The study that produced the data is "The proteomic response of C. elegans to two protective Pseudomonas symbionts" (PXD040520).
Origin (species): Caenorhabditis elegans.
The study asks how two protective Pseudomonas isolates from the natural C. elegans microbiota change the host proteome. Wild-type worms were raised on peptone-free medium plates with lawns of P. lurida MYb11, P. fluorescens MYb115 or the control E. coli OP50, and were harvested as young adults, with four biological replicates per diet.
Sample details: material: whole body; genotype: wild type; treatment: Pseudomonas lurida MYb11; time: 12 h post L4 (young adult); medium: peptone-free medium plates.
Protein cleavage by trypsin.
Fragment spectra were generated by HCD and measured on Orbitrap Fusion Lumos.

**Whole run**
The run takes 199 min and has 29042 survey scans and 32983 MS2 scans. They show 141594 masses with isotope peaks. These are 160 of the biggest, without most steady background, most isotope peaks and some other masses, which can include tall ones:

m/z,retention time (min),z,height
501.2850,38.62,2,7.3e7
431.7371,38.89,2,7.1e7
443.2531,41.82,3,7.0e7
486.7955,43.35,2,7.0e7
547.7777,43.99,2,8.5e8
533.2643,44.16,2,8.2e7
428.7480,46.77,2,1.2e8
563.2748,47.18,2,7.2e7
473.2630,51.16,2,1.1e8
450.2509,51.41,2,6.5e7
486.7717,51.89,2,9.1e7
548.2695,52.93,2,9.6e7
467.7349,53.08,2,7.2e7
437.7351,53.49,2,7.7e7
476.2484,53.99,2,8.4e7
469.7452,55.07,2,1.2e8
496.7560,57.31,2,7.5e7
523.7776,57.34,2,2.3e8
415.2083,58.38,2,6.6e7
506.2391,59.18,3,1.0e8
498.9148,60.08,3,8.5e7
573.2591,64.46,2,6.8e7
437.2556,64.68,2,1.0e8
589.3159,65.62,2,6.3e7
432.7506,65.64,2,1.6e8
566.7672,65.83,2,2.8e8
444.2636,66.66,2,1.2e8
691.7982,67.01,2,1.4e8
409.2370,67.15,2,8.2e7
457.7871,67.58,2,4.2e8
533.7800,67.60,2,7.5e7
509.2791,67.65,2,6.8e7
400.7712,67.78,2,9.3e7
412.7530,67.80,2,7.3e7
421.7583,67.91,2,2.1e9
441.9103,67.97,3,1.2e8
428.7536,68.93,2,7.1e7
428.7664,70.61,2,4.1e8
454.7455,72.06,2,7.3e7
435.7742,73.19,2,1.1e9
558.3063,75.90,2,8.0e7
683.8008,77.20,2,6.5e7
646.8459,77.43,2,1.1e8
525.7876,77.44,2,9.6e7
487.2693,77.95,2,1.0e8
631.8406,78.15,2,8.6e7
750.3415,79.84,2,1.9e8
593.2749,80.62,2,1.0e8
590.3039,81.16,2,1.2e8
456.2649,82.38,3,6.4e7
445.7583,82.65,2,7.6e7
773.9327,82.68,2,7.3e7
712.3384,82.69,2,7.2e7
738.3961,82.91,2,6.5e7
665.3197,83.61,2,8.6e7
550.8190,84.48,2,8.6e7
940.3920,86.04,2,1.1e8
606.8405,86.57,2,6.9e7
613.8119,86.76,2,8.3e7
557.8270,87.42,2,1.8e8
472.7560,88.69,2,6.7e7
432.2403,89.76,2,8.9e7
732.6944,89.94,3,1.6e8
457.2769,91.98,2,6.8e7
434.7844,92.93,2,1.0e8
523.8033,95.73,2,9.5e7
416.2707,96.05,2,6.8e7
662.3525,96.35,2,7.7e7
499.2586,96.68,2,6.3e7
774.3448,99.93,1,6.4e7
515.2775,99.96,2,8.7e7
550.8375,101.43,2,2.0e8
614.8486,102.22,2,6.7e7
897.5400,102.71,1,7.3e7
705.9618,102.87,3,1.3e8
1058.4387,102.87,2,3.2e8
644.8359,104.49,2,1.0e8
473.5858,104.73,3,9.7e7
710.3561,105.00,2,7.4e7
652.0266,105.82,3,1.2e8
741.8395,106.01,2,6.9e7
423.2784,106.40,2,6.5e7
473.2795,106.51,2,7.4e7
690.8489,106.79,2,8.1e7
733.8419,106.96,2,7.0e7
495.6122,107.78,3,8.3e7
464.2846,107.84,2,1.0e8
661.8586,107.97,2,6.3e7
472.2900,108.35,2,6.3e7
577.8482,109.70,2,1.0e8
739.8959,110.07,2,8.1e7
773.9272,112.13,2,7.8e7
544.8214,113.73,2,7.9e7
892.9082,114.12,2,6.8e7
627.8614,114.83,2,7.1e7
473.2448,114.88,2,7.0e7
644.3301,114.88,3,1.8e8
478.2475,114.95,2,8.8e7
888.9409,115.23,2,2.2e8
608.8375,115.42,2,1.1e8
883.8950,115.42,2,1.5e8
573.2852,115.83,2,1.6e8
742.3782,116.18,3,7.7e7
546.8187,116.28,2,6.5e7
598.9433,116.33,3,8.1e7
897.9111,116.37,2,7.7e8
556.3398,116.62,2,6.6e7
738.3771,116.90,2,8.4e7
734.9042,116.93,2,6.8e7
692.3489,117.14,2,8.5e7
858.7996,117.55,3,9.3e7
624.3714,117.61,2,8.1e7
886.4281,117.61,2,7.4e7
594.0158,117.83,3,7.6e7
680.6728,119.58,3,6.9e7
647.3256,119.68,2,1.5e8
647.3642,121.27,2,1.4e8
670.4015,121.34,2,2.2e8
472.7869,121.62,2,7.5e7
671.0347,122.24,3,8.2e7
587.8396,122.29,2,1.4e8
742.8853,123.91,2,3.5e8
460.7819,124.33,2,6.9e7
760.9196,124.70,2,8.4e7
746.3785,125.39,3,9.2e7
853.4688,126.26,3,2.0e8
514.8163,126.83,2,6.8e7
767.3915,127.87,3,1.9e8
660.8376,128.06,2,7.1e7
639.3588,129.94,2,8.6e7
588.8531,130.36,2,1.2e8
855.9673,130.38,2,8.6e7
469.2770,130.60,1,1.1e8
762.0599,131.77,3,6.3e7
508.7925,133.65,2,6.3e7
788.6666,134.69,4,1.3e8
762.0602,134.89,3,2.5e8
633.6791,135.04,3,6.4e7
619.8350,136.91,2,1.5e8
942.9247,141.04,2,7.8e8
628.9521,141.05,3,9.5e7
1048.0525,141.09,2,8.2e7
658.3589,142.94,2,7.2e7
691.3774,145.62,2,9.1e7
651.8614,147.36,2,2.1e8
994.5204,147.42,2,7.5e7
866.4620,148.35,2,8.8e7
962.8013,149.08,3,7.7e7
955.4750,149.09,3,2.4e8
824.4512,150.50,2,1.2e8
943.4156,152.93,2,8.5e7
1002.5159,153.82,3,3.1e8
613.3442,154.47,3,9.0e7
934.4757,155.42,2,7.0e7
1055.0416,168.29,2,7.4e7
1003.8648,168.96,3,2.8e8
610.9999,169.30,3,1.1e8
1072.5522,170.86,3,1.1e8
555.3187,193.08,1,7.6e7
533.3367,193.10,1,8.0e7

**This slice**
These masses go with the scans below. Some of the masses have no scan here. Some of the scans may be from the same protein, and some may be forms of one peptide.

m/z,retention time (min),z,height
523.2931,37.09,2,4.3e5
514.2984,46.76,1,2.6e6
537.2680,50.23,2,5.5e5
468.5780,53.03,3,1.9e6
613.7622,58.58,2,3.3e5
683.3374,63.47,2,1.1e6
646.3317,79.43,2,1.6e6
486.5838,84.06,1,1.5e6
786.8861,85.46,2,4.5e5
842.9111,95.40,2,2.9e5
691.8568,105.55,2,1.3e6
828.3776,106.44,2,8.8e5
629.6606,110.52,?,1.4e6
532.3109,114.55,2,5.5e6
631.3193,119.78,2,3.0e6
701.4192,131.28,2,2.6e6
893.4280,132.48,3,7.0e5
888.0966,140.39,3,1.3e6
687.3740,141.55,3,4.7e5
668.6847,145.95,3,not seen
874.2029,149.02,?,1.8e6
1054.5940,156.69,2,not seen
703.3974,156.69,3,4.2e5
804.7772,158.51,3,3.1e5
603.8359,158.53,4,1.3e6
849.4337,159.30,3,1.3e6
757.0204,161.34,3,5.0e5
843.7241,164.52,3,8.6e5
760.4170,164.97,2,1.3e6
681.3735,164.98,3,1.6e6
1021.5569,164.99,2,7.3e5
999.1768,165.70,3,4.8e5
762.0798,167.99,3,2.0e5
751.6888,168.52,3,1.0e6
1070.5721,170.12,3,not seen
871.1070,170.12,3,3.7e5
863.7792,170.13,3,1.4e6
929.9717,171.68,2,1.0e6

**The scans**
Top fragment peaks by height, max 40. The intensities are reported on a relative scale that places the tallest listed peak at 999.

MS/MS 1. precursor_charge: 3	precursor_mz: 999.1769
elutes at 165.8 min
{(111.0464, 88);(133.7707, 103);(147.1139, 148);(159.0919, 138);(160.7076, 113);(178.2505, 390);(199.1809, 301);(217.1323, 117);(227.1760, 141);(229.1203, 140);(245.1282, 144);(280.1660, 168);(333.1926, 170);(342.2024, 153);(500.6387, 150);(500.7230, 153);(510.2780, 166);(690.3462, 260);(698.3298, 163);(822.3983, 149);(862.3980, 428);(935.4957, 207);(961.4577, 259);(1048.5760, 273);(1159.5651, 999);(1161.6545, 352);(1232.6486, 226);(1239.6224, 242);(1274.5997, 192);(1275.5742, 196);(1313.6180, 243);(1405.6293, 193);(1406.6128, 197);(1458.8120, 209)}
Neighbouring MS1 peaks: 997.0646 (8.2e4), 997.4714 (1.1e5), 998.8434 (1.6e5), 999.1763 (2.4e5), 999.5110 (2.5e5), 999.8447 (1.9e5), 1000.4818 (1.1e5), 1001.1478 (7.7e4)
Ions assigned: y1 147.1139 | imm. W 159.0919 | a2 199.1809 | b2 227.1760 | internal LD 229.1203 | y2 333.1926 | b3 342.2024 | y5 690.3462 | y7 862.3980 | b9 935.4957 | y8 961.4577 | b10 1048.5760 | y10 1159.5651 | b11 1161.6545 | y11 1274.5997 | y12 1405.6293 | b14-H2O 1458.8120
Assignment: LLDNVSVHGILLDSIMDPTVGDLDEWK via the M+1 peak
Posterior probability: 0.99
Other possibilities: nothing close
Protein: Fatty acid synthase (fasn-1, P91871)

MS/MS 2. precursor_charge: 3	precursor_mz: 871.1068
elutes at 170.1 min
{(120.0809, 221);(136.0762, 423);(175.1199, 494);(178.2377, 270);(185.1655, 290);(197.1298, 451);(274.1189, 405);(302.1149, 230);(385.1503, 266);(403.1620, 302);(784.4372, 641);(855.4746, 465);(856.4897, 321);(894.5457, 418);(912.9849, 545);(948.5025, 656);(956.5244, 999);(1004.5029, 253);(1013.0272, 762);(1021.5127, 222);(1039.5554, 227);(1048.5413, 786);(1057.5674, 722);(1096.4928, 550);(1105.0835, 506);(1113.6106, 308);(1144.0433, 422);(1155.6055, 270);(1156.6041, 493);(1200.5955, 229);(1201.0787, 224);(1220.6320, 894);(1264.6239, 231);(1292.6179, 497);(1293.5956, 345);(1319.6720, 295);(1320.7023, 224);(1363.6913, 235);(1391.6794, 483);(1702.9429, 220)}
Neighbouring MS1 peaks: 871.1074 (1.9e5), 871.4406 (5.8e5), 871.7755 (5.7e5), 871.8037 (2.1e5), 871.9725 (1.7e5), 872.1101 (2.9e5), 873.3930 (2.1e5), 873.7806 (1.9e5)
Ions assigned: no ion series assigned
Assignment: no peptide assigned

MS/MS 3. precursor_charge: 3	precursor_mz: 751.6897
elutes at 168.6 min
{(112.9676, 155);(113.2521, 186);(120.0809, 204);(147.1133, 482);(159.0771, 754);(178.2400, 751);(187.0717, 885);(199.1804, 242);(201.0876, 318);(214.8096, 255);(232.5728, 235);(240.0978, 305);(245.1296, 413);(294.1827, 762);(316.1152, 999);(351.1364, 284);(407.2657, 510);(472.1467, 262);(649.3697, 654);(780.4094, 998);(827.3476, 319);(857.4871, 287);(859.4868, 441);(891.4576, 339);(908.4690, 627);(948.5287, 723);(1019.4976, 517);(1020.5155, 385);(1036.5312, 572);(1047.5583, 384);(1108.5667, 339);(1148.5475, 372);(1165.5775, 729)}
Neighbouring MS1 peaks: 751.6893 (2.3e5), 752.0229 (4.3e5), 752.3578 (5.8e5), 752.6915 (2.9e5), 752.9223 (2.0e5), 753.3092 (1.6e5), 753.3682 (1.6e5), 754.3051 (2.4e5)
Ions assigned: imm. F 120.0809 | y1 147.1133 | a2 159.0771 | b2 187.0717 | internal AE 201.0876 | y2 294.1827 | b3 316.1152 | y3 407.2657 | y5 649.3697 | y6 780.4094 | b8-NH3 827.3476 | y7 908.4690 | y8-NH3 1019.4976 | y8 1036.5312 | y9-NH3 1148.5475 | y9 1165.5775
Assignment: DAELNTAEMLEQQMNQLFK
Posterior probability: 0.99
Other possibilities: nothing close
Protein: Fatty acid synthase (fasn-1, P91871)

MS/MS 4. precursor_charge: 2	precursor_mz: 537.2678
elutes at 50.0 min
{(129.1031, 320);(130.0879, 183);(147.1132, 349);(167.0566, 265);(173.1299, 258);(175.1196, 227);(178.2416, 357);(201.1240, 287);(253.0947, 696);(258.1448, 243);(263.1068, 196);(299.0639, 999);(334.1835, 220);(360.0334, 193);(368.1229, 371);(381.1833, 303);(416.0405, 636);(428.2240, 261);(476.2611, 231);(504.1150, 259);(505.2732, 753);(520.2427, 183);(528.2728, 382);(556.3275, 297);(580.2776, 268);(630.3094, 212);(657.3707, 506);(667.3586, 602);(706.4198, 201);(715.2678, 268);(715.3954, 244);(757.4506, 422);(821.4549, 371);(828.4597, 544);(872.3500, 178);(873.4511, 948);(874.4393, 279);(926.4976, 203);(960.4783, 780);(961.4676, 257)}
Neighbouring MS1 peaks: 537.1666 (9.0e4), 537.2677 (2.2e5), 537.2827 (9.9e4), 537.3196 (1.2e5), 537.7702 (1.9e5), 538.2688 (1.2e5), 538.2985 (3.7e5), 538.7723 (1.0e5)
Ions assigned: y1-H2O 129.1031 | y1-NH3 130.0879 | y1 147.1132 | b2 253.0947 | b3 368.1229 | y3 381.1833 | y4-H2O 476.2611 | precursor-CH4SO++ 505.2732 | precursor-H2O++ 528.2728 | b5 580.2776 | y6 706.4198 | y7-CH4SO 757.4506 | y7 821.4549
Assignment: DHDIVLSM(+15.99)K
Posterior probability: 0.99
Other possibilities: nothing close
Protein: Fatty acid synthase (fasn-1, P91871)
Likely co-fragmented peptide: ISSETGNLPR/2 at m/z 537.28, with y1 175.1196 | b2 201.1240 | y5 556.3275 | y6 657.3707 | y8 873.4511 | y9 960.4783

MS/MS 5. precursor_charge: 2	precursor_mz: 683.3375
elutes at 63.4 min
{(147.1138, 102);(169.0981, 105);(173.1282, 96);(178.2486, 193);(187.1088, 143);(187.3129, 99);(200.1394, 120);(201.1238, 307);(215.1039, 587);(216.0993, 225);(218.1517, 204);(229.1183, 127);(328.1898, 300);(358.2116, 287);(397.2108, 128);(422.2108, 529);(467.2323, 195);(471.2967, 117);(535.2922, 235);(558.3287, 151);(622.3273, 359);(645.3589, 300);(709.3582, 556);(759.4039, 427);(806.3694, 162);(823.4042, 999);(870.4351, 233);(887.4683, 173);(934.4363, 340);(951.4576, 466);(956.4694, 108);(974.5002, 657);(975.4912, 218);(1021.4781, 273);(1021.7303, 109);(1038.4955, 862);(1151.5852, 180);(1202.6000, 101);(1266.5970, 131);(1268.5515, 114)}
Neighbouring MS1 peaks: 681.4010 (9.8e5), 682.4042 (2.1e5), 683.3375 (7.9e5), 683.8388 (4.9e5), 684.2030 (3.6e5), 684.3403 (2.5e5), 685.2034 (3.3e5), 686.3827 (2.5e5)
Ions assigned: y1 147.1138 | a2 187.1088 | y2-H2O 200.1394 | y2-NH3 201.1238 | b2 215.1039 | internal SQ 216.0993 | y2 218.1517 | internal DL 229.1183 | b3 328.1898 | y4-CH4SO 358.2116 | b4-H2O 397.2108 | y4 422.2108 | y9-H2O++ 467.2323 | y5-CH4SO 471.2967 | y5 535.2922 | y6-CH4SO 558.3287 | y6 622.3273 | y7-CH4SO 645.3589 | y7 709.3582 | y8-CH4SO 759.4039 | y8-NH3 806.3694 | y8 823.4042 | y9-CH4SO 887.4683 | y9-NH3 934.4363 | y9 951.4576 | y10-CH4SO 974.5002 | y10-NH3 1021.4781 | y10 1038.4955 | y11 1151.5852 | y12 1266.5970
Assignment: VDLSQNSSLGM(+15.99)AK
Posterior probability: 0.99
Other possibilities: nothing close
Protein: Fatty acid synthase (fasn-1, P91871)

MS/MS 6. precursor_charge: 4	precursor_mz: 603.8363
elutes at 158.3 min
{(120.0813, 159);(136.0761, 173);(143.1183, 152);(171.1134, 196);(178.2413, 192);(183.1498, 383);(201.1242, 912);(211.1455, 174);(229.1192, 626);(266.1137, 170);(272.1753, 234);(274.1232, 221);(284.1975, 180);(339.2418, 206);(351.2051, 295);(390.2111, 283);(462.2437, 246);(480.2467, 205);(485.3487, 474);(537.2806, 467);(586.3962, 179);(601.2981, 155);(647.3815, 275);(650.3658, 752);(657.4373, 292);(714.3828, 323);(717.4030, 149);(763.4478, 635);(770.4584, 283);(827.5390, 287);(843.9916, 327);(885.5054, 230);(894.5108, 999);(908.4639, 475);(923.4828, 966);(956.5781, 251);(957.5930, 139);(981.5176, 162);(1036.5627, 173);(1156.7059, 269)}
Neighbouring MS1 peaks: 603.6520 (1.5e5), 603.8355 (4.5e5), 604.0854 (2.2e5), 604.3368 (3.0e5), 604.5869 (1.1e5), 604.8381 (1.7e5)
Ions assigned: imm. F 120.0813 | internal GI-CO 143.1183 | internal GI 171.1134 | internal PI-CO 183.1498 | a2 201.1242 | internal PI 211.1455 | b2 229.1192 | internal PLK 339.2418 | y4 485.3487 | y5 586.3962 | y12++ 647.3815 | y6 657.4373 | y14++ 770.4584 | y8 827.5390 | y15++ 843.9916 | y16-H2O++ 885.5054 | y16++ 894.5108 | y9 956.5781 | y11 1156.7059
Assignment: VEEGPITFFVHSIEGIATPLKK
Posterior probability: 0.99
Other possibilities: nothing close
Protein: Fatty acid synthase (fasn-1, P91871)

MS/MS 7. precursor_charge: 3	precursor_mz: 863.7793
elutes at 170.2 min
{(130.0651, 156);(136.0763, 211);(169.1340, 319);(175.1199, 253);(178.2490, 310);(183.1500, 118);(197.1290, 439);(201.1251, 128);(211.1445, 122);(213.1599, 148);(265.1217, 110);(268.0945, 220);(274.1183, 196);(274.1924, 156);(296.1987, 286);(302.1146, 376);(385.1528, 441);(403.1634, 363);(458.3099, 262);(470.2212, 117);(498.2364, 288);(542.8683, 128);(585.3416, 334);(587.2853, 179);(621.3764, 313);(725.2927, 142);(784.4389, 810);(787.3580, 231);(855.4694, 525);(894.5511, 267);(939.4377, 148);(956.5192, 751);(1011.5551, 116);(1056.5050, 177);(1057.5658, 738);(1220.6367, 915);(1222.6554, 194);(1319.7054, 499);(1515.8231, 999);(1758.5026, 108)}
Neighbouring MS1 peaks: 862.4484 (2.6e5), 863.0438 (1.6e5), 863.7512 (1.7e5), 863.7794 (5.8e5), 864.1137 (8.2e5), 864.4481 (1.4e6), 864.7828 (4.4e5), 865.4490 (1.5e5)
Ions assigned: imm. Y 136.0763 | internal VP-CO 169.1340 | y1 175.1199 | internal VP 197.1290 | internal TV 201.1251 | internal LV 213.1599 | internal YT 265.1217 | a2 274.1183 | y2 274.1924 | internal VPV 296.1987 | b2 302.1146 | b3-H2O 385.1528 | b3 403.1634 | y4 458.3099 | b4-H2O 498.2364 | b5 587.2853 | y5 621.3764 | y6 784.4389 | b7 787.3580 | y7 855.4694 | y8 956.5192 | b10-H2O 1056.5050 | y9 1057.5658 | y10 1220.6367 | y11 1319.7054 | y13 1515.8231
Assignment: DWTLAEASTVPVVYTTAYYALVR
Posterior probability: 0.99
Other possibilities: nothing close
Protein: Fatty acid synthase (fasn-1, P91871)

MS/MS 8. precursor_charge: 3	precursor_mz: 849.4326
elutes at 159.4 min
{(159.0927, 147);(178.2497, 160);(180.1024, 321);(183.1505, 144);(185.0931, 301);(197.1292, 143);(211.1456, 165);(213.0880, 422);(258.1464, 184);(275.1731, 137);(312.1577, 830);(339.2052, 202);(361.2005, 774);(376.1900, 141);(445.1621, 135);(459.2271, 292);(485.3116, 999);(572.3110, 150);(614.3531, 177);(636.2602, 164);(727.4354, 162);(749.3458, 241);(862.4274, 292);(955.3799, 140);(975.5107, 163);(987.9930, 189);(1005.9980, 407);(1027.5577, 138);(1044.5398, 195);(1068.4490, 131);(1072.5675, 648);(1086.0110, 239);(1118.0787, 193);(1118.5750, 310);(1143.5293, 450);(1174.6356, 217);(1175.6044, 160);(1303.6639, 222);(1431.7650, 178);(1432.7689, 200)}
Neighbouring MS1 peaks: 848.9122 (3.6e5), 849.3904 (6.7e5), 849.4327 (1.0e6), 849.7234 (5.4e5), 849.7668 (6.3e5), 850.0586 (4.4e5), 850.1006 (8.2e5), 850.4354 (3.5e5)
Ions assigned: imm. W 159.0927 | internal PL-CO 183.1505 | a2 185.0931 | internal PV 197.1292 | internal PL 211.1456 | b2 213.0880 | y2-NH3 258.1464 | y2 275.1731 | b3 312.1577 | internal PLQ 339.2052 | internal FID 376.1900 | internal DVDD 445.1621 | b4 459.2271 | y4 485.3116 | b5 572.3110 | y5 614.3531 | y6 727.4354 | y16++ 987.9930 | y8 1027.5577 | y17++ 1044.5398 | y18++ 1118.0787 | y18++ M+1 1118.5750 | y9 1174.6356 | y10 1303.6639 | y11 1431.7650 | y11 M+1 1432.7689
Assignment: DPVFIDVDDVKEFNWIEPLQK
Posterior probability: 0.99
Other possibilities: nothing close
Protein: Fatty acid synthase (fasn-1, P91871)

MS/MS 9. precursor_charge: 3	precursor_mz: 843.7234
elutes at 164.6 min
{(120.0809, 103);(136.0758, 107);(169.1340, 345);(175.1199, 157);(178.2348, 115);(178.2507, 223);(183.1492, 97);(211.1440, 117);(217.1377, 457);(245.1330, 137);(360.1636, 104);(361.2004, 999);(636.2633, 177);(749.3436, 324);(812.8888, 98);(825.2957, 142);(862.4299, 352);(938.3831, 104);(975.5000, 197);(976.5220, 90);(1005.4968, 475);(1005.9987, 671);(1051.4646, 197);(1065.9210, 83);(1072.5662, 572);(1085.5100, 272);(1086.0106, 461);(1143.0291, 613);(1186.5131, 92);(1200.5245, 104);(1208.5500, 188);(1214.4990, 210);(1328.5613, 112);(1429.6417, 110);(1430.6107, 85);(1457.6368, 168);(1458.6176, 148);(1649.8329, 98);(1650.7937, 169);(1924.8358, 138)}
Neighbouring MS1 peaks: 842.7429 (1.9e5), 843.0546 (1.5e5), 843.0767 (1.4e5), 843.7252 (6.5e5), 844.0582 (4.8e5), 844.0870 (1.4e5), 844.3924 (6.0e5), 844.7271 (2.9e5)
Ions assigned: no ion series assigned
Assignment: unassigned

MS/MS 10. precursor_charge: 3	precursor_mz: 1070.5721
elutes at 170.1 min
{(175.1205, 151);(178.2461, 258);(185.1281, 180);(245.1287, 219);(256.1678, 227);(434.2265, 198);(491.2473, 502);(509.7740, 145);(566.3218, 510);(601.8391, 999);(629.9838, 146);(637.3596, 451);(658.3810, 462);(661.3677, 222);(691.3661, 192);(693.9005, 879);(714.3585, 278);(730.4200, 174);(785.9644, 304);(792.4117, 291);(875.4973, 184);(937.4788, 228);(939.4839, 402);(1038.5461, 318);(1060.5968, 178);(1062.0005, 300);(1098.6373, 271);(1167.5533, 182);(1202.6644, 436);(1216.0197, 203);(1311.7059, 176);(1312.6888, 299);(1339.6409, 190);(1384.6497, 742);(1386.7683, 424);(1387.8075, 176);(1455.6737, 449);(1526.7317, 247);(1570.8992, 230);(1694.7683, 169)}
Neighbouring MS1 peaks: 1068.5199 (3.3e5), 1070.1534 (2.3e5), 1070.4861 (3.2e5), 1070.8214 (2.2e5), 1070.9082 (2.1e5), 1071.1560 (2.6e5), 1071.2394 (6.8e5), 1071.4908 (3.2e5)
Ions assigned: internal AI 185.1281 | internal AAI 256.1678 | y4 434.2265 | y5 491.2473 | b13++ 566.3218 | b14++ 601.8391 | b15++ 658.3810 | y7 691.3661 | b16++ 693.9005 | b18++ 785.9644 | y8 792.4117 | y9 939.4839 | y10 1038.5461 | b12 1060.5968 | b14 1202.6644 | y13 1384.6497 | y14 1455.6737 | y15 1526.7317 | b18 1570.8992
Assignment: ILIHGGAGGVGQAAIAIALAAGC(+57.02)EVFTTVGSAEK
Posterior probability: 0.90
Other possibilities: nothing close
Protein: Fatty acid synthase (fasn-1, P91871)

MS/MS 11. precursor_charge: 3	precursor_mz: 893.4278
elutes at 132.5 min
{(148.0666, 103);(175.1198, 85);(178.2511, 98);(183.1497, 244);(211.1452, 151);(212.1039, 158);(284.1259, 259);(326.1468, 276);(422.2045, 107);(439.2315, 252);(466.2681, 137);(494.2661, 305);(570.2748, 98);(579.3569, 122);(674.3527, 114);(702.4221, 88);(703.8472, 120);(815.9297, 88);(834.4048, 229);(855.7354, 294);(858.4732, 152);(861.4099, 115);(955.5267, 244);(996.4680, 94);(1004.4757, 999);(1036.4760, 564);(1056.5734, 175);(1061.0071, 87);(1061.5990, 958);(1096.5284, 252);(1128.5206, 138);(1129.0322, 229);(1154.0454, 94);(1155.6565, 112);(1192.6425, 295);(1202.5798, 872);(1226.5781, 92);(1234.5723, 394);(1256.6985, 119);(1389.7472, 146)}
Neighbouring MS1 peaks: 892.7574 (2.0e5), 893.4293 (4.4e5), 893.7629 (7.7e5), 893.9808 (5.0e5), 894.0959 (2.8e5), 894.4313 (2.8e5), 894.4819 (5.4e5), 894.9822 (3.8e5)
Ions assigned: y1 175.1198 | a2 183.1497 | b2 211.1452 | a5 466.2681 | b5 494.2661 | y23+++ 855.7354 | y18-CH4SO++ 1004.4757 | y18++ 1036.4760 | y20++ 1128.5206 | y20++ M+1 1129.0322 | y22-CH4SO++ 1202.5798 | y22++ 1234.5723
Assignment: LPPDAIPGNFADREC(+57.02)LLGM(+15.99)EFSGR
Posterior probability: 0.60
Other possibilities: nothing close
Protein: Fatty acid synthase (fasn-1, P91871), if the peptide is right

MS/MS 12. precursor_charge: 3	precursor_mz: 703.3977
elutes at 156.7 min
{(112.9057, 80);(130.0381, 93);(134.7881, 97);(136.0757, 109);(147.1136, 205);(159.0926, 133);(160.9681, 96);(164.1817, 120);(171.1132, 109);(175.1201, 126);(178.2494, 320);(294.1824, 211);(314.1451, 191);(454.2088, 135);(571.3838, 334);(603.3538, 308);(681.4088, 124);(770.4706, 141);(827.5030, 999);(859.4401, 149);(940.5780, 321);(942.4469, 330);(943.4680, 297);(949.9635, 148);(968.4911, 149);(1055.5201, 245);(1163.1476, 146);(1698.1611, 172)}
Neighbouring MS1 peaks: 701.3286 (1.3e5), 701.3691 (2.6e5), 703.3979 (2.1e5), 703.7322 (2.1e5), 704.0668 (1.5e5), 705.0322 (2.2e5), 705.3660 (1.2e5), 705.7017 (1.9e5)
Ions assigned: y1 147.1136 | internal IG 171.1132 | b3 314.1451 | y5 571.3838 | y8 770.4706 | y9 827.5030 | y10 940.5780 | b9 942.4469 | b10 1055.5201
Assignment: NAQMAESPLLLIGGAAPTLLK
Posterior probability: 0.90
Other possibilities: nothing close
Protein: 2-hydroxyacyl-CoA lyase 2 (T26C12.1, O61856)

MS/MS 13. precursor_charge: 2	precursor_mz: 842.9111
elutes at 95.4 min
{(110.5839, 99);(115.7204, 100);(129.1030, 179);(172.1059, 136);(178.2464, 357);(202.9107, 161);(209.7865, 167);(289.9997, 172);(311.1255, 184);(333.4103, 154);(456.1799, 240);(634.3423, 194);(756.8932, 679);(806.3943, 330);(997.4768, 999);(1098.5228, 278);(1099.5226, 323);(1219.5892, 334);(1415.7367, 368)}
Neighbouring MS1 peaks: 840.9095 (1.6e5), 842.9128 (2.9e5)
Ions assigned: y1-H2O 129.1030 | y5 634.3423 | y13++ 756.8932 | y7 806.3943 | y10 1219.5892 | y12 1415.7367
Assignment: DGPPVWNIGDEETKK
Posterior probability: 0.90
Other possibilities: nothing close
Protein: Fatty acid synthase (fasn-1, P91871)

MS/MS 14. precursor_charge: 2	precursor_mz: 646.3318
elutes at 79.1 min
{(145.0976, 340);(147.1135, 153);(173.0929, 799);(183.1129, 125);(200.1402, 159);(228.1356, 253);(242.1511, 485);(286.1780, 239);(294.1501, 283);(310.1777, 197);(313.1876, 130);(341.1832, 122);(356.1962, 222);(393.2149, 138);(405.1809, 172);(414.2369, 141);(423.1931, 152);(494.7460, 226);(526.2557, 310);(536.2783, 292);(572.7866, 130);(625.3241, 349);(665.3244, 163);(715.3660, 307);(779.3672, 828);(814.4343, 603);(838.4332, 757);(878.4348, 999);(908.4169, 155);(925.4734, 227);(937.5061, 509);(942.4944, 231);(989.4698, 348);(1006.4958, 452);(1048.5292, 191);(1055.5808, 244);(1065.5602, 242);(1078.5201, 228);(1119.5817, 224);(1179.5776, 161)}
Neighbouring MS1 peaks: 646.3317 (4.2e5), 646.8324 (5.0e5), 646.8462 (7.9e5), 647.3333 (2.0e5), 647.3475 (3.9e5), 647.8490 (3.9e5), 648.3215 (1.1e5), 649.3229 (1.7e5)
Ions assigned: a2 145.0976 | y1 147.1135 | b2 173.0929 | internal QV-CO 200.1402 | internal QV 228.1356 | internal LQ 242.1511 | b3 286.1780 | y2 294.1501 | internal ALQ 313.1876 | y3-H2O 405.1809 | b4 414.2369 | y3 423.1931 | y8-H2O++ 494.7460 | y4 536.2783 | y5 665.3244 | y6-CH4SO 715.3660 | y6 779.3672 | y7-CH4SO 814.4343 | y7 878.4348 | y8-CH4SO 942.4944 | y8-NH3 989.4698 | y8 1006.4958 | y9-CH4SO 1055.5808 | y9 1119.5817
Assignment: TALQVNELEM(+15.99)K
Posterior probability: 0.99
Other possibilities: nothing close
Protein: Fatty acid synthase (fasn-1, P91871)

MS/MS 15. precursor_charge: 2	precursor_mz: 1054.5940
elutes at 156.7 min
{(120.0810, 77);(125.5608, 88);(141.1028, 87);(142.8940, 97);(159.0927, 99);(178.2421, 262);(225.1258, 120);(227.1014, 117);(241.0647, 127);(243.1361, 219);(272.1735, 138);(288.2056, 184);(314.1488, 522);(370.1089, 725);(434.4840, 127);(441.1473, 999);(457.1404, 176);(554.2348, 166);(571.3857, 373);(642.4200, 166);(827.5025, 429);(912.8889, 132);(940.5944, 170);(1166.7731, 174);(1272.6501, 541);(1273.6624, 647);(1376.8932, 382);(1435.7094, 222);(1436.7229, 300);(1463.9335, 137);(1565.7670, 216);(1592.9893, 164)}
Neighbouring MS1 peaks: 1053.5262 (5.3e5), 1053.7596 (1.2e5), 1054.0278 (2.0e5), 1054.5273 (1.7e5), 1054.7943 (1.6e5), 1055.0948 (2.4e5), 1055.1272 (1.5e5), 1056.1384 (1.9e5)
The same neutral mass as scan 12, in a different charge state and at about the same time. The peaks in common include that scan's b3, y5, y9 and y10.
Ions assigned: b3 314.1488 | y5 571.3857 | y6 642.4200 | y9 827.5025 | y10 940.5944 | y12 1166.7731 | y14 1376.8932 | y15 1463.9335 | y16 1592.9893
Assignment: NAQMAESPLLLIGGAAPTLLK
Posterior probability: 0.90
Other possibilities: nothing close
Protein: 2-hydroxyacyl-CoA lyase 2 (T26C12.1, O61856)

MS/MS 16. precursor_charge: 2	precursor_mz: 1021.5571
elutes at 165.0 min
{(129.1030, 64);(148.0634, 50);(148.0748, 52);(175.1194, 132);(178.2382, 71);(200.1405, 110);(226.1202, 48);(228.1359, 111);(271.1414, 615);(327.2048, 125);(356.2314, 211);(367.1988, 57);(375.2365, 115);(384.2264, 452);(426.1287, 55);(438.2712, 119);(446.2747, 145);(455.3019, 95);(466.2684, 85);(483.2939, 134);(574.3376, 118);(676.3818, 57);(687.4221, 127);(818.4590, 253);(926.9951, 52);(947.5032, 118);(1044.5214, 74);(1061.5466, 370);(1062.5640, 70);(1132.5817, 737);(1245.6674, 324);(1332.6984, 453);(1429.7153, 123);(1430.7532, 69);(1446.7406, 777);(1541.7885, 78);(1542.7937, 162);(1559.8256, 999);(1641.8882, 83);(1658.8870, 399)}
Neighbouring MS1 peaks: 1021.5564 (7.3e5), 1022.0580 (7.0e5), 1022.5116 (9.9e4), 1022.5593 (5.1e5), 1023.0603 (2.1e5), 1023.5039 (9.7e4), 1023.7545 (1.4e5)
Ions assigned: a2 129.1030 | y1 175.1194 | internal NI-CO 200.1405 | internal NI 228.1359 | b3 271.1414 | internal VNI 327.2048 | a4 356.2314 | b4-NH3 367.1988 | y3 375.2365 | b4 384.2264 | y4 446.2747 | a5 455.3019 | b5-NH3 466.2684 | b5 483.2939 | y5 574.3376 | y6 687.4221 | y7 818.4590 | y8 947.5032 | y9-NH3 1044.5214 | y9 1061.5466 | y10 1132.5817 | y11 1245.6674 | y12 1332.6984 | y13-NH3 1429.7153 | y13 1446.7406 | y14-NH3 1542.7937 | y14 1559.8256 | y15 1658.8870
Assignment: GVNIVLNSLANEMLQASLR
Posterior probability: 0.99
Other possibilities: nothing close
Protein: Fatty acid synthase (fasn-1, P91871)

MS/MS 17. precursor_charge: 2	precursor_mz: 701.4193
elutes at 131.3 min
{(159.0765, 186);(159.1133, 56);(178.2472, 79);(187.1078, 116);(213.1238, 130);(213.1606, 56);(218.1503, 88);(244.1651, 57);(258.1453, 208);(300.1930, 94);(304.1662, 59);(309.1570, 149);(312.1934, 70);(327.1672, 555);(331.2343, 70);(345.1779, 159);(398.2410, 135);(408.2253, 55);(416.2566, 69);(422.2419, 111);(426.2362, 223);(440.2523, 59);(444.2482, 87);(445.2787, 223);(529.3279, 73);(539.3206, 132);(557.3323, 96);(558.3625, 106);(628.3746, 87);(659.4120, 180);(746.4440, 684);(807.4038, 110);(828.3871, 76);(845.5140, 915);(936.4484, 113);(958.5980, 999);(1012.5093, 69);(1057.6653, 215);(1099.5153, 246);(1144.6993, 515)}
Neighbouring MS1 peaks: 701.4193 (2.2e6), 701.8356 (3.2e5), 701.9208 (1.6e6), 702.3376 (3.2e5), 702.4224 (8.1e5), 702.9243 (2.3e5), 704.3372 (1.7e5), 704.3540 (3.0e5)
Ions assigned: b2 159.0765 | internal VS-CO 159.1133 | internal VS 187.1078 | internal VL 213.1606 | y2 218.1503 | b3 258.1453 | internal SVL 300.1930 | b4-H2O 327.1672 | y3 331.2343 | b4 345.1779 | b5-H2O 426.2362 | b5 444.2482 | y4 445.2787 | b6-H2O 539.3206 | b6 557.3323 | y5 558.3625 | y6 659.4120 | y7 746.4440 | y8 845.5140 | y9 958.5980 | y10 1057.6653 | y11 1144.6993
Assignment: TGVSVLVSTLNIAK
Posterior probability: 0.99
Other possibilities: nothing close
Protein: Fatty acid synthase (fasn-1, P91871)

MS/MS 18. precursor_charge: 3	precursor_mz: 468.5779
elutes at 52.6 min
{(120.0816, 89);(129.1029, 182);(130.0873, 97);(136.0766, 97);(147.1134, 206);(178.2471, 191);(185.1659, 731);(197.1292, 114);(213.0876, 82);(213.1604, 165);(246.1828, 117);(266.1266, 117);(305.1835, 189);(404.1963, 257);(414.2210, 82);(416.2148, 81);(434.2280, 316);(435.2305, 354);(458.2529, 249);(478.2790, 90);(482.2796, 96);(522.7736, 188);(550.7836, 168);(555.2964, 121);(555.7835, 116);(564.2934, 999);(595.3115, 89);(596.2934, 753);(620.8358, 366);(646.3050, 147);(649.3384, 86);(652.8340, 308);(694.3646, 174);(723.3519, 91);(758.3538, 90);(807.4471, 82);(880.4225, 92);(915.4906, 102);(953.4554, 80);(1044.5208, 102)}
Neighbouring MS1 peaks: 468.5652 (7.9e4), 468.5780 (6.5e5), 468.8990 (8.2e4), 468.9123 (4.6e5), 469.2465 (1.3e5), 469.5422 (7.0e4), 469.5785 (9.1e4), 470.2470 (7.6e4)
Ions assigned: y1-H2O 129.1029 | y1-NH3 130.0873 | y1 147.1134 | a2 185.1659 | internal PD 213.0876 | b2 213.1604 | y5-H2O++ 266.1266 | y3 305.1835 | y4-H2O 416.2148 | y4 434.2280 | y8++ 458.2529 | y9++ 522.7736 | y10-CH4SO++ 564.2934 | y10++ 596.2934 | y11-CH4SO++ 620.8358 | y6 646.3050 | y11++ 652.8340 | y8 915.4906 | y9 1044.5208
Assignment: VIM(+15.99)EIRPDEGTK
Posterior probability: 0.99
Other possibilities: nothing close
Protein: Fatty acid synthase (fasn-1, P91871)

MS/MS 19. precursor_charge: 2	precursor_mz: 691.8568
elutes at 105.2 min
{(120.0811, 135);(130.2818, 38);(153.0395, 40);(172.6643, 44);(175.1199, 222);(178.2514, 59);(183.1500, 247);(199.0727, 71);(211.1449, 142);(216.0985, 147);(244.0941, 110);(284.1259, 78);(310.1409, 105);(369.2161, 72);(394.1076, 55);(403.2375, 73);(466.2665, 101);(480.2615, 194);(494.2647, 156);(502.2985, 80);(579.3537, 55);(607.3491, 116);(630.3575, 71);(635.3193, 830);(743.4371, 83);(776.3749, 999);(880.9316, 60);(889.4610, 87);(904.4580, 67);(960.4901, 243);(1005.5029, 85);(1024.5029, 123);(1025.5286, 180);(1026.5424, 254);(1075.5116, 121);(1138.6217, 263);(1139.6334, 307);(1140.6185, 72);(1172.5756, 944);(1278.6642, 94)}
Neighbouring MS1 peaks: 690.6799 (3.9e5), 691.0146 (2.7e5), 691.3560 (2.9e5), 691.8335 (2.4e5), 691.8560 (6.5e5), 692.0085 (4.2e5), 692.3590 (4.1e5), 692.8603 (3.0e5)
Ions assigned: imm. F 120.0811 | y1 175.1199 | a2 183.1500 | b2 211.1449 | internal PDA 284.1259 | internal PPD 310.1409 | a5 466.2665 | b5 494.2647 | a6 579.3537 | b6 607.3491 | y12++ 635.3193 | y7 776.3749 | y8 889.4610 | y9 960.4901 | b10-NH3 1005.5029 | y10 1075.5116 | y11 1172.5756
Assignment: LPPDAIPGNFADR
Posterior probability: 0.99
Other possibilities: nothing close
Protein: Fatty acid synthase (fasn-1, P91871)

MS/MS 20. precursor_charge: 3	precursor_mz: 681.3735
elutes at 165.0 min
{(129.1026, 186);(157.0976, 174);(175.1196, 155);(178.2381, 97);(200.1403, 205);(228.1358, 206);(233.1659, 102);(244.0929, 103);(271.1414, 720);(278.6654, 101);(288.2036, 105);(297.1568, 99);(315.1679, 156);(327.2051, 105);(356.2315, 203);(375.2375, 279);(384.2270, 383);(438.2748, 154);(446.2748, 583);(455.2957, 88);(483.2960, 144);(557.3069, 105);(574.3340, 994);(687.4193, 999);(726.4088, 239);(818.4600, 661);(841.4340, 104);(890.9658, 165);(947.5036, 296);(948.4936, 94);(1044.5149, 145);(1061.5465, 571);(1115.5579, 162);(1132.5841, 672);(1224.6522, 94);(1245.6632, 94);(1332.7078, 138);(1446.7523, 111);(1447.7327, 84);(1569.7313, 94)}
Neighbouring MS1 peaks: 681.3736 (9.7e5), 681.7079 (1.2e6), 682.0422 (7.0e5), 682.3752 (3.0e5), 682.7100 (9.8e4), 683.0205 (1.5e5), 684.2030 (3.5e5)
The same neutral mass as scan 16, in a different charge state and at about the same time. Recurring here: scan 16's y6, y7, y8, y9, y10, y11, y12 and y13.
Ions assigned: a2 129.1026 | b2 157.0976 | y1 175.1196 | internal NI-CO 200.1403 | internal NI 228.1358 | internal NE 244.0929 | b3 271.1414 | y5-H2O++ 278.6654 | y2 288.2036 | internal LNS-H2O 297.1568 | internal LNS 315.1679 | internal VNI 327.2051 | a4 356.2315 | y3 375.2375 | b4 384.2270 | y4 446.2748 | b5 483.2960 | y5-NH3 557.3069 | y5 574.3340 | y6 687.4193 | y7 818.4600 | y8 947.5036 | y9-NH3 1044.5149 | y9 1061.5465 | y10-NH3 1115.5579 | y10 1132.5841 | y11 1245.6632 | y12 1332.7078 | y13 1446.7523
Assignment: GVNIVLNSLANEMLQASLR
Posterior probability: 0.99
Other possibilities: nothing close
Protein: Fatty acid synthase (fasn-1, P91871)

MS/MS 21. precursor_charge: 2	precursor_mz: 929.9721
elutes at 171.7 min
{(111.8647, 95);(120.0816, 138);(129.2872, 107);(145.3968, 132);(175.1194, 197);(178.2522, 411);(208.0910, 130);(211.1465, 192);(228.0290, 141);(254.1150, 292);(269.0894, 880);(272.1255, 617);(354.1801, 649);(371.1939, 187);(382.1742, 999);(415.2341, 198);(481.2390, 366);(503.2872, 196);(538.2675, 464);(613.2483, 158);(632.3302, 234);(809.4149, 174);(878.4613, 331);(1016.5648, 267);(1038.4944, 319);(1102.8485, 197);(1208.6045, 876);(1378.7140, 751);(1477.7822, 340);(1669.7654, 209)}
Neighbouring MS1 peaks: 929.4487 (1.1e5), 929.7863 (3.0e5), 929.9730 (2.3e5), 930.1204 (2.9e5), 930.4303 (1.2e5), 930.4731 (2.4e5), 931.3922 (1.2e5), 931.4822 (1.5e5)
Ions assigned: imm. F 120.0816 | b3 269.0894 | a4 354.1801 | b4 382.1742 | b5 481.2390 | y4 503.2872 | b6 538.2675 | y5 632.3302 | y7 878.4613 | y8 1038.4944 | y10 1208.6045 | y12 1378.7140 | y13 1477.7822
Assignment: N(-17.03)NGIVGLGLC(+57.02)FVEENLK
Posterior probability: 0.35
Other possibilities: NN(-17.03)GIVGLGLC(+57.02)FVEENLK, probability 0.35
Protein: Fatty acid synthase (fasn-1, P91871), if the peptide is right

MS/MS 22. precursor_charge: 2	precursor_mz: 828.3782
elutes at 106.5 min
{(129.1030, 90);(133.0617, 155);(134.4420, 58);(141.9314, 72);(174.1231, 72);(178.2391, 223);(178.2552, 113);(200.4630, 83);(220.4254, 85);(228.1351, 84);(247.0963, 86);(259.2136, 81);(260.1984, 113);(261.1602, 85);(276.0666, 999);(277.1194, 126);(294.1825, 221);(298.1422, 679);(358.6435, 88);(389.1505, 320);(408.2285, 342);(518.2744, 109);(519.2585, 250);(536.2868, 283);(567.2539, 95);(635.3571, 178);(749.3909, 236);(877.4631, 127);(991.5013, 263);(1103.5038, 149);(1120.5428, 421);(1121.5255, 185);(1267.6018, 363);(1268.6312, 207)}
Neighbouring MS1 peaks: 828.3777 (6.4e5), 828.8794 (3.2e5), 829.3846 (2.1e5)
Ions assigned: y1-H2O 129.1030 | internal VQ 228.1351 | internal LF 261.1602 | b2 276.0666 | internal FE 277.1194 | y2 294.1825 | b3 389.1505 | y3 408.2285 | y4-H2O 518.2744 | y4-NH3 519.2585 | y4 536.2868 | y5 635.3571 | y6 749.3909 | y7 877.4631 | y8 991.5013 | y9 1120.5428 | y10 1267.6018
Assignment: DC(+57.02)LFENQNVQNFK
Posterior probability: 0.99
Other possibilities: nothing close
Protein: Fatty acid synthase (fasn-1, P91871)

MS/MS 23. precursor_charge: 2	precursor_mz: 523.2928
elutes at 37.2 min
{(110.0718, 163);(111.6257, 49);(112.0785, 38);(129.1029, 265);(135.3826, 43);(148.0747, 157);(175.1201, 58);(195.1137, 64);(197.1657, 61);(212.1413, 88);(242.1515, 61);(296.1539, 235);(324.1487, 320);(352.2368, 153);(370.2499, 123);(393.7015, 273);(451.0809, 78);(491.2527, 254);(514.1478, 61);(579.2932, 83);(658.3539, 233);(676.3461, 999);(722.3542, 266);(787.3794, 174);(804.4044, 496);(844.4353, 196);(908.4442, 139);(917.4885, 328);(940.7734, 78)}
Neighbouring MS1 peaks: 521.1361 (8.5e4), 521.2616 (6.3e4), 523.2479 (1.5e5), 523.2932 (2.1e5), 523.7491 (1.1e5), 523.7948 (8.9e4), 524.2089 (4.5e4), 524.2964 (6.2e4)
Ions assigned: y1 175.1201 | internal IQ 242.1515 | b3-H2O 352.2368 | b3 370.2499 | y7-H2O++ 393.7015 | y5 579.2932 | y6 676.3461 | y7-NH3 787.3794 | y7 804.4044 | y8 917.4885
Assignment: KIQPSGPYR
Posterior probability: 0.99
Other possibilities: nothing close
Protein: Fatty acid synthase (fasn-1, P91871)

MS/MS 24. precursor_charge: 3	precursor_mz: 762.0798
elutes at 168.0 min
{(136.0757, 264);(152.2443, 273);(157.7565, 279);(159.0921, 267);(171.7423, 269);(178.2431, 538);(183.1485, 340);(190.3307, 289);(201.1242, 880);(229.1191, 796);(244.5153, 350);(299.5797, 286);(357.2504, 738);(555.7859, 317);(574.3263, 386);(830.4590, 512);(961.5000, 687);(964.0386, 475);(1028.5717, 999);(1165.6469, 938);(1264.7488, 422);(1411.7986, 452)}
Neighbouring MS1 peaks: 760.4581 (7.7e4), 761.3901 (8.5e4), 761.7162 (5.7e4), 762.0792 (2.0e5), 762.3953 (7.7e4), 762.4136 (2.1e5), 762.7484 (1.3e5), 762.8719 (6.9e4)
Relative to scan 6, this peptide measures about 128.10 Da lighter. Recurring here: that scan's b2. Moved by the same mass, divided by the ion's charge: that scan's y4 to 357.2504 (y3 here), y16++ to 830.4590 (y15++ here).
Ions assigned: a2 201.1242 | b2 229.1191 | y3 357.2504 | y11-H2O++ 574.3263 | y15++ 830.4590 | y18++ 964.0386 | y19++ 1028.5717 | y11 1165.6469 | y13 1411.7986
Assignment: VEEGPITFFVHSIEGIATPLK
Posterior probability: 0.90
Other possibilities: nothing close
Protein: Fatty acid synthase (fasn-1, P91871)

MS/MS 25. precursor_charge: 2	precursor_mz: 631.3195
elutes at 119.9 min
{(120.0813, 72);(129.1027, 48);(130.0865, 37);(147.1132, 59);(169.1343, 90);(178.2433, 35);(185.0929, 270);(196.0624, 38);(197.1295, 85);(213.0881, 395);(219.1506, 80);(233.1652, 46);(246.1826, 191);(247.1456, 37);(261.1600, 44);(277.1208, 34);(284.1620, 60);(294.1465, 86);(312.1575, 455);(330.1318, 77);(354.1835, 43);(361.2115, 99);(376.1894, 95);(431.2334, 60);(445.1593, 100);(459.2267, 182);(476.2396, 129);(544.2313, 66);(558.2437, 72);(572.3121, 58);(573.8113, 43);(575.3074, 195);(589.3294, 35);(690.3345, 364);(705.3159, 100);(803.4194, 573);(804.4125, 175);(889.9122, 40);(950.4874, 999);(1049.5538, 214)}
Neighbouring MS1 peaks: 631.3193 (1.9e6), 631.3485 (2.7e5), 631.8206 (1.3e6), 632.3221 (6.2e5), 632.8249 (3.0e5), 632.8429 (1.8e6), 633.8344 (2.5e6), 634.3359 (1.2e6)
Compared with scan 8, the neutral mass is about 1284.65 Da lighter. Recurring here: that scan's b2, b3, b4 and b5. Shifted by that mass: scan 8's y11 to 147.1132 (y1 here).
Ions assigned: imm. F 120.0813 | y1-H2O 129.1027 | y1-NH3 130.0865 | y1 147.1132 | internal PV-CO 169.1343 | a2 185.0929 | internal PV 197.1295 | b2 213.0881 | internal VF-CO 219.1506 | internal FI-CO 233.1652 | y2 246.1826 | internal VF 247.1456 | internal FI 261.1600 | a3 284.1620 | b3-H2O 294.1465 | b3 312.1575 | internal DVD 330.1318 | y3 361.2115 | internal FID 376.1894 | a4 431.2334 | internal DVDD 445.1593 | b4 459.2267 | y4 476.2396 | b5 572.3121 | y10++ 573.8113 | y5 575.3074 | y6 690.3345 | y7 803.4194 | y8 950.4874 | y9 1049.5538
Assignment: DPVFIDVDDVK
Posterior probability: 0.99
Other possibilities: nothing close
Protein: Fatty acid synthase (fasn-1, P91871)

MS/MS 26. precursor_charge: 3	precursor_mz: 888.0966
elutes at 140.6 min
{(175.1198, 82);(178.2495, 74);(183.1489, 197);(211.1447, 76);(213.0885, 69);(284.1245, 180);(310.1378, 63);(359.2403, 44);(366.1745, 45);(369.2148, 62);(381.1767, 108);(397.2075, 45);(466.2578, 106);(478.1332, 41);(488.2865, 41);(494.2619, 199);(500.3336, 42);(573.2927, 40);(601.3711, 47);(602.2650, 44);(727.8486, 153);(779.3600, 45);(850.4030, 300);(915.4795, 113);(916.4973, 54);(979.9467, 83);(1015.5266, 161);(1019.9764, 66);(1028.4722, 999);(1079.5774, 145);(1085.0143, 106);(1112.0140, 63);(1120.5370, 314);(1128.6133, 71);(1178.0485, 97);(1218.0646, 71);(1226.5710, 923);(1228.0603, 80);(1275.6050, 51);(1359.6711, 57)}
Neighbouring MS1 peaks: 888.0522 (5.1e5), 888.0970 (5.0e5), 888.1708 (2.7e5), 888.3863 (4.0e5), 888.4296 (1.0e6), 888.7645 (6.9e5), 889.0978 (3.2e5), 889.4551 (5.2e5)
Compared with scan 19, the neutral mass is about 1279.57 Da heavier. Recurring here: that scan's b2, b5 and y1.
Ions assigned: y1 175.1198 | a2 183.1489 | b2 211.1447 | internal PD 213.0885 | internal PDA 284.1245 | internal PPD 310.1378 | internal PPDA 381.1767 | internal PDAI 397.2075 | b5 494.2619 | y12++ 727.8486 | y23+++ 850.4030 | y17++ 979.9467 | y18++ 1028.4722 | y19++ 1085.0143 | y20-NH3++ 1112.0140 | y20++ 1120.5370 | y21++ 1178.0485 | y22-NH3++ 1218.0646 | y22++ 1226.5710
Assignment: LPPDAIPGNFADREC(+57.02)LLGMEFSGR
Posterior probability: 0.90
Other possibilities: nothing close
Protein: Fatty acid synthase (fasn-1, P91871)

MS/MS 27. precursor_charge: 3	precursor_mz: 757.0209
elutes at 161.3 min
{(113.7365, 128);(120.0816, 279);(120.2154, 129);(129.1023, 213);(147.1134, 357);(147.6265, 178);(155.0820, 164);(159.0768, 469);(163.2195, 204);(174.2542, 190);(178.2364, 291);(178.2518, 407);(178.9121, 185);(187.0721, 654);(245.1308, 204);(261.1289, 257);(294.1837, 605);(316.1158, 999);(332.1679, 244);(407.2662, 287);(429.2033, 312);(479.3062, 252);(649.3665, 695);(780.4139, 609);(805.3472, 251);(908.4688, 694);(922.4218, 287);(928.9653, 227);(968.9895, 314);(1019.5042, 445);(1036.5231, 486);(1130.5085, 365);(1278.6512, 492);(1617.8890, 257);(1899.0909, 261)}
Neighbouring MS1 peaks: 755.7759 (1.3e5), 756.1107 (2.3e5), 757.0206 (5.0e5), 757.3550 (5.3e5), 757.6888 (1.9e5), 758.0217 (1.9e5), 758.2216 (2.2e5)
Relative to scan 3, this peptide measures about 15.99 Da heavier. The peaks in common include that scan's b3, y1, y2, y3, y5, y6, y7 and y8.
Ions assigned: imm. F 120.0816 | y1-H2O 129.1023 | y1 147.1134 | a2 159.0768 | b2 187.0721 | internal M(+15.99)L 261.1289 | y2 294.1837 | b3 316.1158 | y3 407.2662 | b4 429.2033 | y5 649.3665 | y6 780.4139 | y7 908.4688 | y8-NH3 1019.5042 | y8 1036.5231 | y10 1278.6512
Assignment: DAELNTAEM(+15.99)LEQQMNQLFK
Posterior probability: 0.99
Other possibilities: nothing close
Protein: Fatty acid synthase (fasn-1, P91871)

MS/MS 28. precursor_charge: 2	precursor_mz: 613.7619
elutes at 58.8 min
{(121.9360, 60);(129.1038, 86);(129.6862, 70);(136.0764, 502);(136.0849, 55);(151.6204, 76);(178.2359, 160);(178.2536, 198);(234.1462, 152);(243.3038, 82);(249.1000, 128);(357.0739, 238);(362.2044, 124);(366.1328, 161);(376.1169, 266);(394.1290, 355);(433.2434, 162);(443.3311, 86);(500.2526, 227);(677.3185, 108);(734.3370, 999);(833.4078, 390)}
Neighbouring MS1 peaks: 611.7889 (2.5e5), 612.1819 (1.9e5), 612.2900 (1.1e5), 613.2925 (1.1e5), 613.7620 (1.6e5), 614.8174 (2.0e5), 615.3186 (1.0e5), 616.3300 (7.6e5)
Ions assigned: no ion series assigned
Assignment: not identified

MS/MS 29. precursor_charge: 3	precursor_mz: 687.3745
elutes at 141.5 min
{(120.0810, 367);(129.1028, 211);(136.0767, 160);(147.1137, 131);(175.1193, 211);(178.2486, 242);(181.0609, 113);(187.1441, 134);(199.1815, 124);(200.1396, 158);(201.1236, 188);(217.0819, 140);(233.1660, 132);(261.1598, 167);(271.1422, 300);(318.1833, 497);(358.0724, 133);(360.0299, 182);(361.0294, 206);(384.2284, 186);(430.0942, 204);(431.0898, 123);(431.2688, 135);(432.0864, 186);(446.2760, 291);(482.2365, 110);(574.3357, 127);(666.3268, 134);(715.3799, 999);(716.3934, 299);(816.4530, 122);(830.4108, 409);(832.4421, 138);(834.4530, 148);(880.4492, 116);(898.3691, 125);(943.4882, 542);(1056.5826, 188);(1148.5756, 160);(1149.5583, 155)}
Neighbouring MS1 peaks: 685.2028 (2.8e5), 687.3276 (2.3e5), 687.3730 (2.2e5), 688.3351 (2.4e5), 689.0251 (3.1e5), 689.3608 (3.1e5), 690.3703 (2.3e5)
Ions assigned: a2 129.1028 | y1 175.1193 | b3 271.1422 | b4 384.2284 | y4 446.2760 | y5 574.3357 | y12-NH3++ 666.3268 | y7-H2O 816.4530 | y7 834.4530 | y10 1148.5756
Assignment: GVNIVLNSLANEM(+15.99)LQASLR via the M+2 peak
Posterior probability: 0.90
Other possibilities: nothing close
Protein: Fatty acid synthase (fasn-1, P91871)

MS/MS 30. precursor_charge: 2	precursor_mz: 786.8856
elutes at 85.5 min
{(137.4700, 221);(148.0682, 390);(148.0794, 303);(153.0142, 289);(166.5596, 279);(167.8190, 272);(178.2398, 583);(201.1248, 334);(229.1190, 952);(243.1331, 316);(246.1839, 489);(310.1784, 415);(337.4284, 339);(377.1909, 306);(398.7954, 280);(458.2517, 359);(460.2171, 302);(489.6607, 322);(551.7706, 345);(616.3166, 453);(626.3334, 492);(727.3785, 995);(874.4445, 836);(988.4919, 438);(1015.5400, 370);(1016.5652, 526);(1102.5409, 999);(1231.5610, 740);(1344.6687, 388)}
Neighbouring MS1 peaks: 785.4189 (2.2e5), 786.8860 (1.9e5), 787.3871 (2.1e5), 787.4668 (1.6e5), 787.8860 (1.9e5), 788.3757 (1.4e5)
Ions assigned: a2 201.1248 | b2 229.1190 | y2 246.1839 | y10++ 551.7706 | y6 626.3334 | y7 727.3785 | y8 874.4445 | y9 988.4919 | y10 1102.5409 | y11 1231.5610 | y12 1344.6687
Assignment: IDLENNFTGHGEVK
Posterior probability: 0.99
Other possibilities: nothing close
Protein: Fatty acid synthase (fasn-1, P91871)

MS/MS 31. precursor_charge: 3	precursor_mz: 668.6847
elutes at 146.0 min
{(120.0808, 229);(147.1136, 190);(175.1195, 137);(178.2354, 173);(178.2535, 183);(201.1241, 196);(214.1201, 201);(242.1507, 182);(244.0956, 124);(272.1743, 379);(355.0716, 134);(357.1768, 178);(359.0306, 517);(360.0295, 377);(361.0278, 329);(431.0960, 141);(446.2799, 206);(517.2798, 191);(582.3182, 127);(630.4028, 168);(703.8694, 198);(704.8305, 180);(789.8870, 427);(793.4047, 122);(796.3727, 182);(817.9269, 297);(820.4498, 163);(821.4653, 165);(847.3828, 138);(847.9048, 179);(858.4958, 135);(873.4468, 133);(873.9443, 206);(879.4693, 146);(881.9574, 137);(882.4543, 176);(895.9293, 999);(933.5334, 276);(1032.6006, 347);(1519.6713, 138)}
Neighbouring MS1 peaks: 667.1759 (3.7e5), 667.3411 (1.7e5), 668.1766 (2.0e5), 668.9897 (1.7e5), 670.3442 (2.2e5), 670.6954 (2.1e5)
Ions assigned: imm. F 120.0808 | y1 147.1136 | b3 242.1507 | internal LQD 357.1768 | y4 517.2798 | y9++ 582.3182 | y11++ 703.8694 | y13++ 817.9269 | y6 820.4498 | y14-NH3++ 873.4468 | y14-NH3++ M+1 873.9443 | y14++ 881.9574 | y14++ M+1 882.4543 | y7 933.5334 | y8 1032.6006
Assignment: GALQDIDQMVLFRPLC(+57.02)K
Posterior probability: 0.99
Other possibilities: nothing close
Protein: 2-hydroxyacyl-CoA lyase 2 (T26C12.1, O61856)

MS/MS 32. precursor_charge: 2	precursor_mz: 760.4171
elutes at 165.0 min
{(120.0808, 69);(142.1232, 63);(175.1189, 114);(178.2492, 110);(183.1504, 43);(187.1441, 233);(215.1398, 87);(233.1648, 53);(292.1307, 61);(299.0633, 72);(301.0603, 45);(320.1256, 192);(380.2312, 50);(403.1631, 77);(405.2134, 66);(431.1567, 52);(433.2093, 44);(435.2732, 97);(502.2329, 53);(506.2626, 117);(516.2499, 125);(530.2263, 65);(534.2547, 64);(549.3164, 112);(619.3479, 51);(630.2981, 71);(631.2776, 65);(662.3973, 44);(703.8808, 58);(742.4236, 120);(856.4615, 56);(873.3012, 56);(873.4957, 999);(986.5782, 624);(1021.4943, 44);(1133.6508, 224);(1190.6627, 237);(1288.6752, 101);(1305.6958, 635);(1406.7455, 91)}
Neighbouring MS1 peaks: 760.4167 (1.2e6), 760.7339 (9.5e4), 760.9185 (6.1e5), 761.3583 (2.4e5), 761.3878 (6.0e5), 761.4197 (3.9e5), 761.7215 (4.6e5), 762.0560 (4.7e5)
Ions assigned: imm. F 120.0808 | y1 175.1189 | a2 187.1441 | b2 215.1398 | internal N(+0.98)GF 320.1256 | y6++ 380.2312 | internal N(+0.98)GFL 433.2093 | y3 435.2732 | a5 506.2626 | b5-H2O 516.2499 | b5 534.2547 | y4 549.3164 | y5 662.3973 | y12++ 703.8808 | y6-NH3 742.4236 | y7-NH3 856.4615 | y7 873.4957 | y8 986.5782 | y9 1133.6508 | y10 1190.6627 | y11-NH3 1288.6752 | y11 1305.6958 | y12 1406.7455
Assignment: LTN(+0.98)GFLNPLNFLR
Posterior probability: 0.99
Other possibilities: nothing close
Protein: 2-hydroxyacyl-CoA lyase 2 (T26C12.1, O61856)

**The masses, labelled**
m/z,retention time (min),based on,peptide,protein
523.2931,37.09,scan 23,KIQPSGPYR,fasn-1
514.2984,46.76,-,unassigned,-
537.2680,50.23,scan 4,DHDIVLSM(+15.99)K,fasn-1
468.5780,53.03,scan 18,VIM(+15.99)EIRPDEGTK,fasn-1
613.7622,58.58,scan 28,unassigned,-
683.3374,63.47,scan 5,VDLSQNSSLGM(+15.99)AK,fasn-1
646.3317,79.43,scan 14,TALQVNELEM(+15.99)K,fasn-1
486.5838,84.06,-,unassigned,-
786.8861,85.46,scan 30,IDLENNFTGHGEVK,fasn-1
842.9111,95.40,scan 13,DGPPVWNIGDEETKK,fasn-1
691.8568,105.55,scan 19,LPPDAIPGNFADR,fasn-1
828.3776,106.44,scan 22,DC(+57.02)LFENQNVQNFK,fasn-1
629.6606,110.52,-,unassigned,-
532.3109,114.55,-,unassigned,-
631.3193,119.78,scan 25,DPVFIDVDDVK,fasn-1
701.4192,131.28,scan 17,TGVSVLVSTLNIAK,fasn-1
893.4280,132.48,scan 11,LPPDAIPGNFADREC(+57.02)LLGM(+15.99)EFSGR (uncertain),"fasn-1, if the peptide is right"
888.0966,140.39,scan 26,LPPDAIPGNFADREC(+57.02)LLGMEFSGR,fasn-1
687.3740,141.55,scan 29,GVNIVLNSLANEM(+15.99)LQASLR via the M+2 peak,fasn-1
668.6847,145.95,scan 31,GALQDIDQMVLFRPLC(+57.02)K,T26C12.1
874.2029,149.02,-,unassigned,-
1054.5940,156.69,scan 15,NAQMAESPLLLIGGAAPTLLK,T26C12.1
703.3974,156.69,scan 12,NAQMAESPLLLIGGAAPTLLK,T26C12.1
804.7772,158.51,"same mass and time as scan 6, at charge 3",VEEGPITFFVHSIEGIATPLKK,fasn-1
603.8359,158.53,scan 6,VEEGPITFFVHSIEGIATPLKK,fasn-1
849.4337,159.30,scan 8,DPVFIDVDDVKEFNWIEPLQK,fasn-1
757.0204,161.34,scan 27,DAELNTAEM(+15.99)LEQQMNQLFK,fasn-1
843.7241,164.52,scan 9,unassigned,-
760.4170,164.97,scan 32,LTN(+0.98)GFLNPLNFLR,T26C12.1
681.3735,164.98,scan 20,GVNIVLNSLANEMLQASLR,fasn-1
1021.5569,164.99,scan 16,GVNIVLNSLANEMLQASLR,fasn-1
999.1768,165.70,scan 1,LLDNVSVHGILLDSIMDPTVGDLDEWK via the M+1 peak,fasn-1
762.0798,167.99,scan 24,VEEGPITFFVHSIEGIATPLK,fasn-1
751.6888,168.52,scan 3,DAELNTAEMLEQQMNQLFK,fasn-1
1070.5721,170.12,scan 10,ILIHGGAGGVGQAAIAIALAAGC(+57.02)EVFTTVGSAEK,fasn-1
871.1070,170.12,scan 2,unassigned,-
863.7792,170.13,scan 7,DWTLAEASTVPVVYTTAYYALVR,fasn-1
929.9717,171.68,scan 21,N(-17.03)NGIVGLGLC(+57.02)FVEENLK (only a guess),"fasn-1, if the peptide is right"

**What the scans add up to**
- Scans 1, 3, 4, 5, 6, 7, 8, 10, 13, 14, 16, 17, 18, 19, 20, 22, 23, 24, 25, 26, 27, 29 and 30: 20 peptides of Fatty acid synthase (fasn-1, P91871). These scans cover residues 1366-1379, 1489-1509, 1566-1580, 1673-1696, 1729-1751, 1761-1794, 1830-1848, 1862-1901, 1945-1956, 2027-2040, 2069-2081, 2261-2269, 2291-2301, 2307-2325, 2345-2366 and 2402-2410 of its 2613 residues. Scans 11 and 21 may belong here too.
- Scans 12, 15, 31 and 32: 3 peptides of 2-hydroxyacyl-CoA lyase 2 (T26C12.1, O61856). These scans cover residues 139-159, 162-178 and 447-459 of its 640 residues.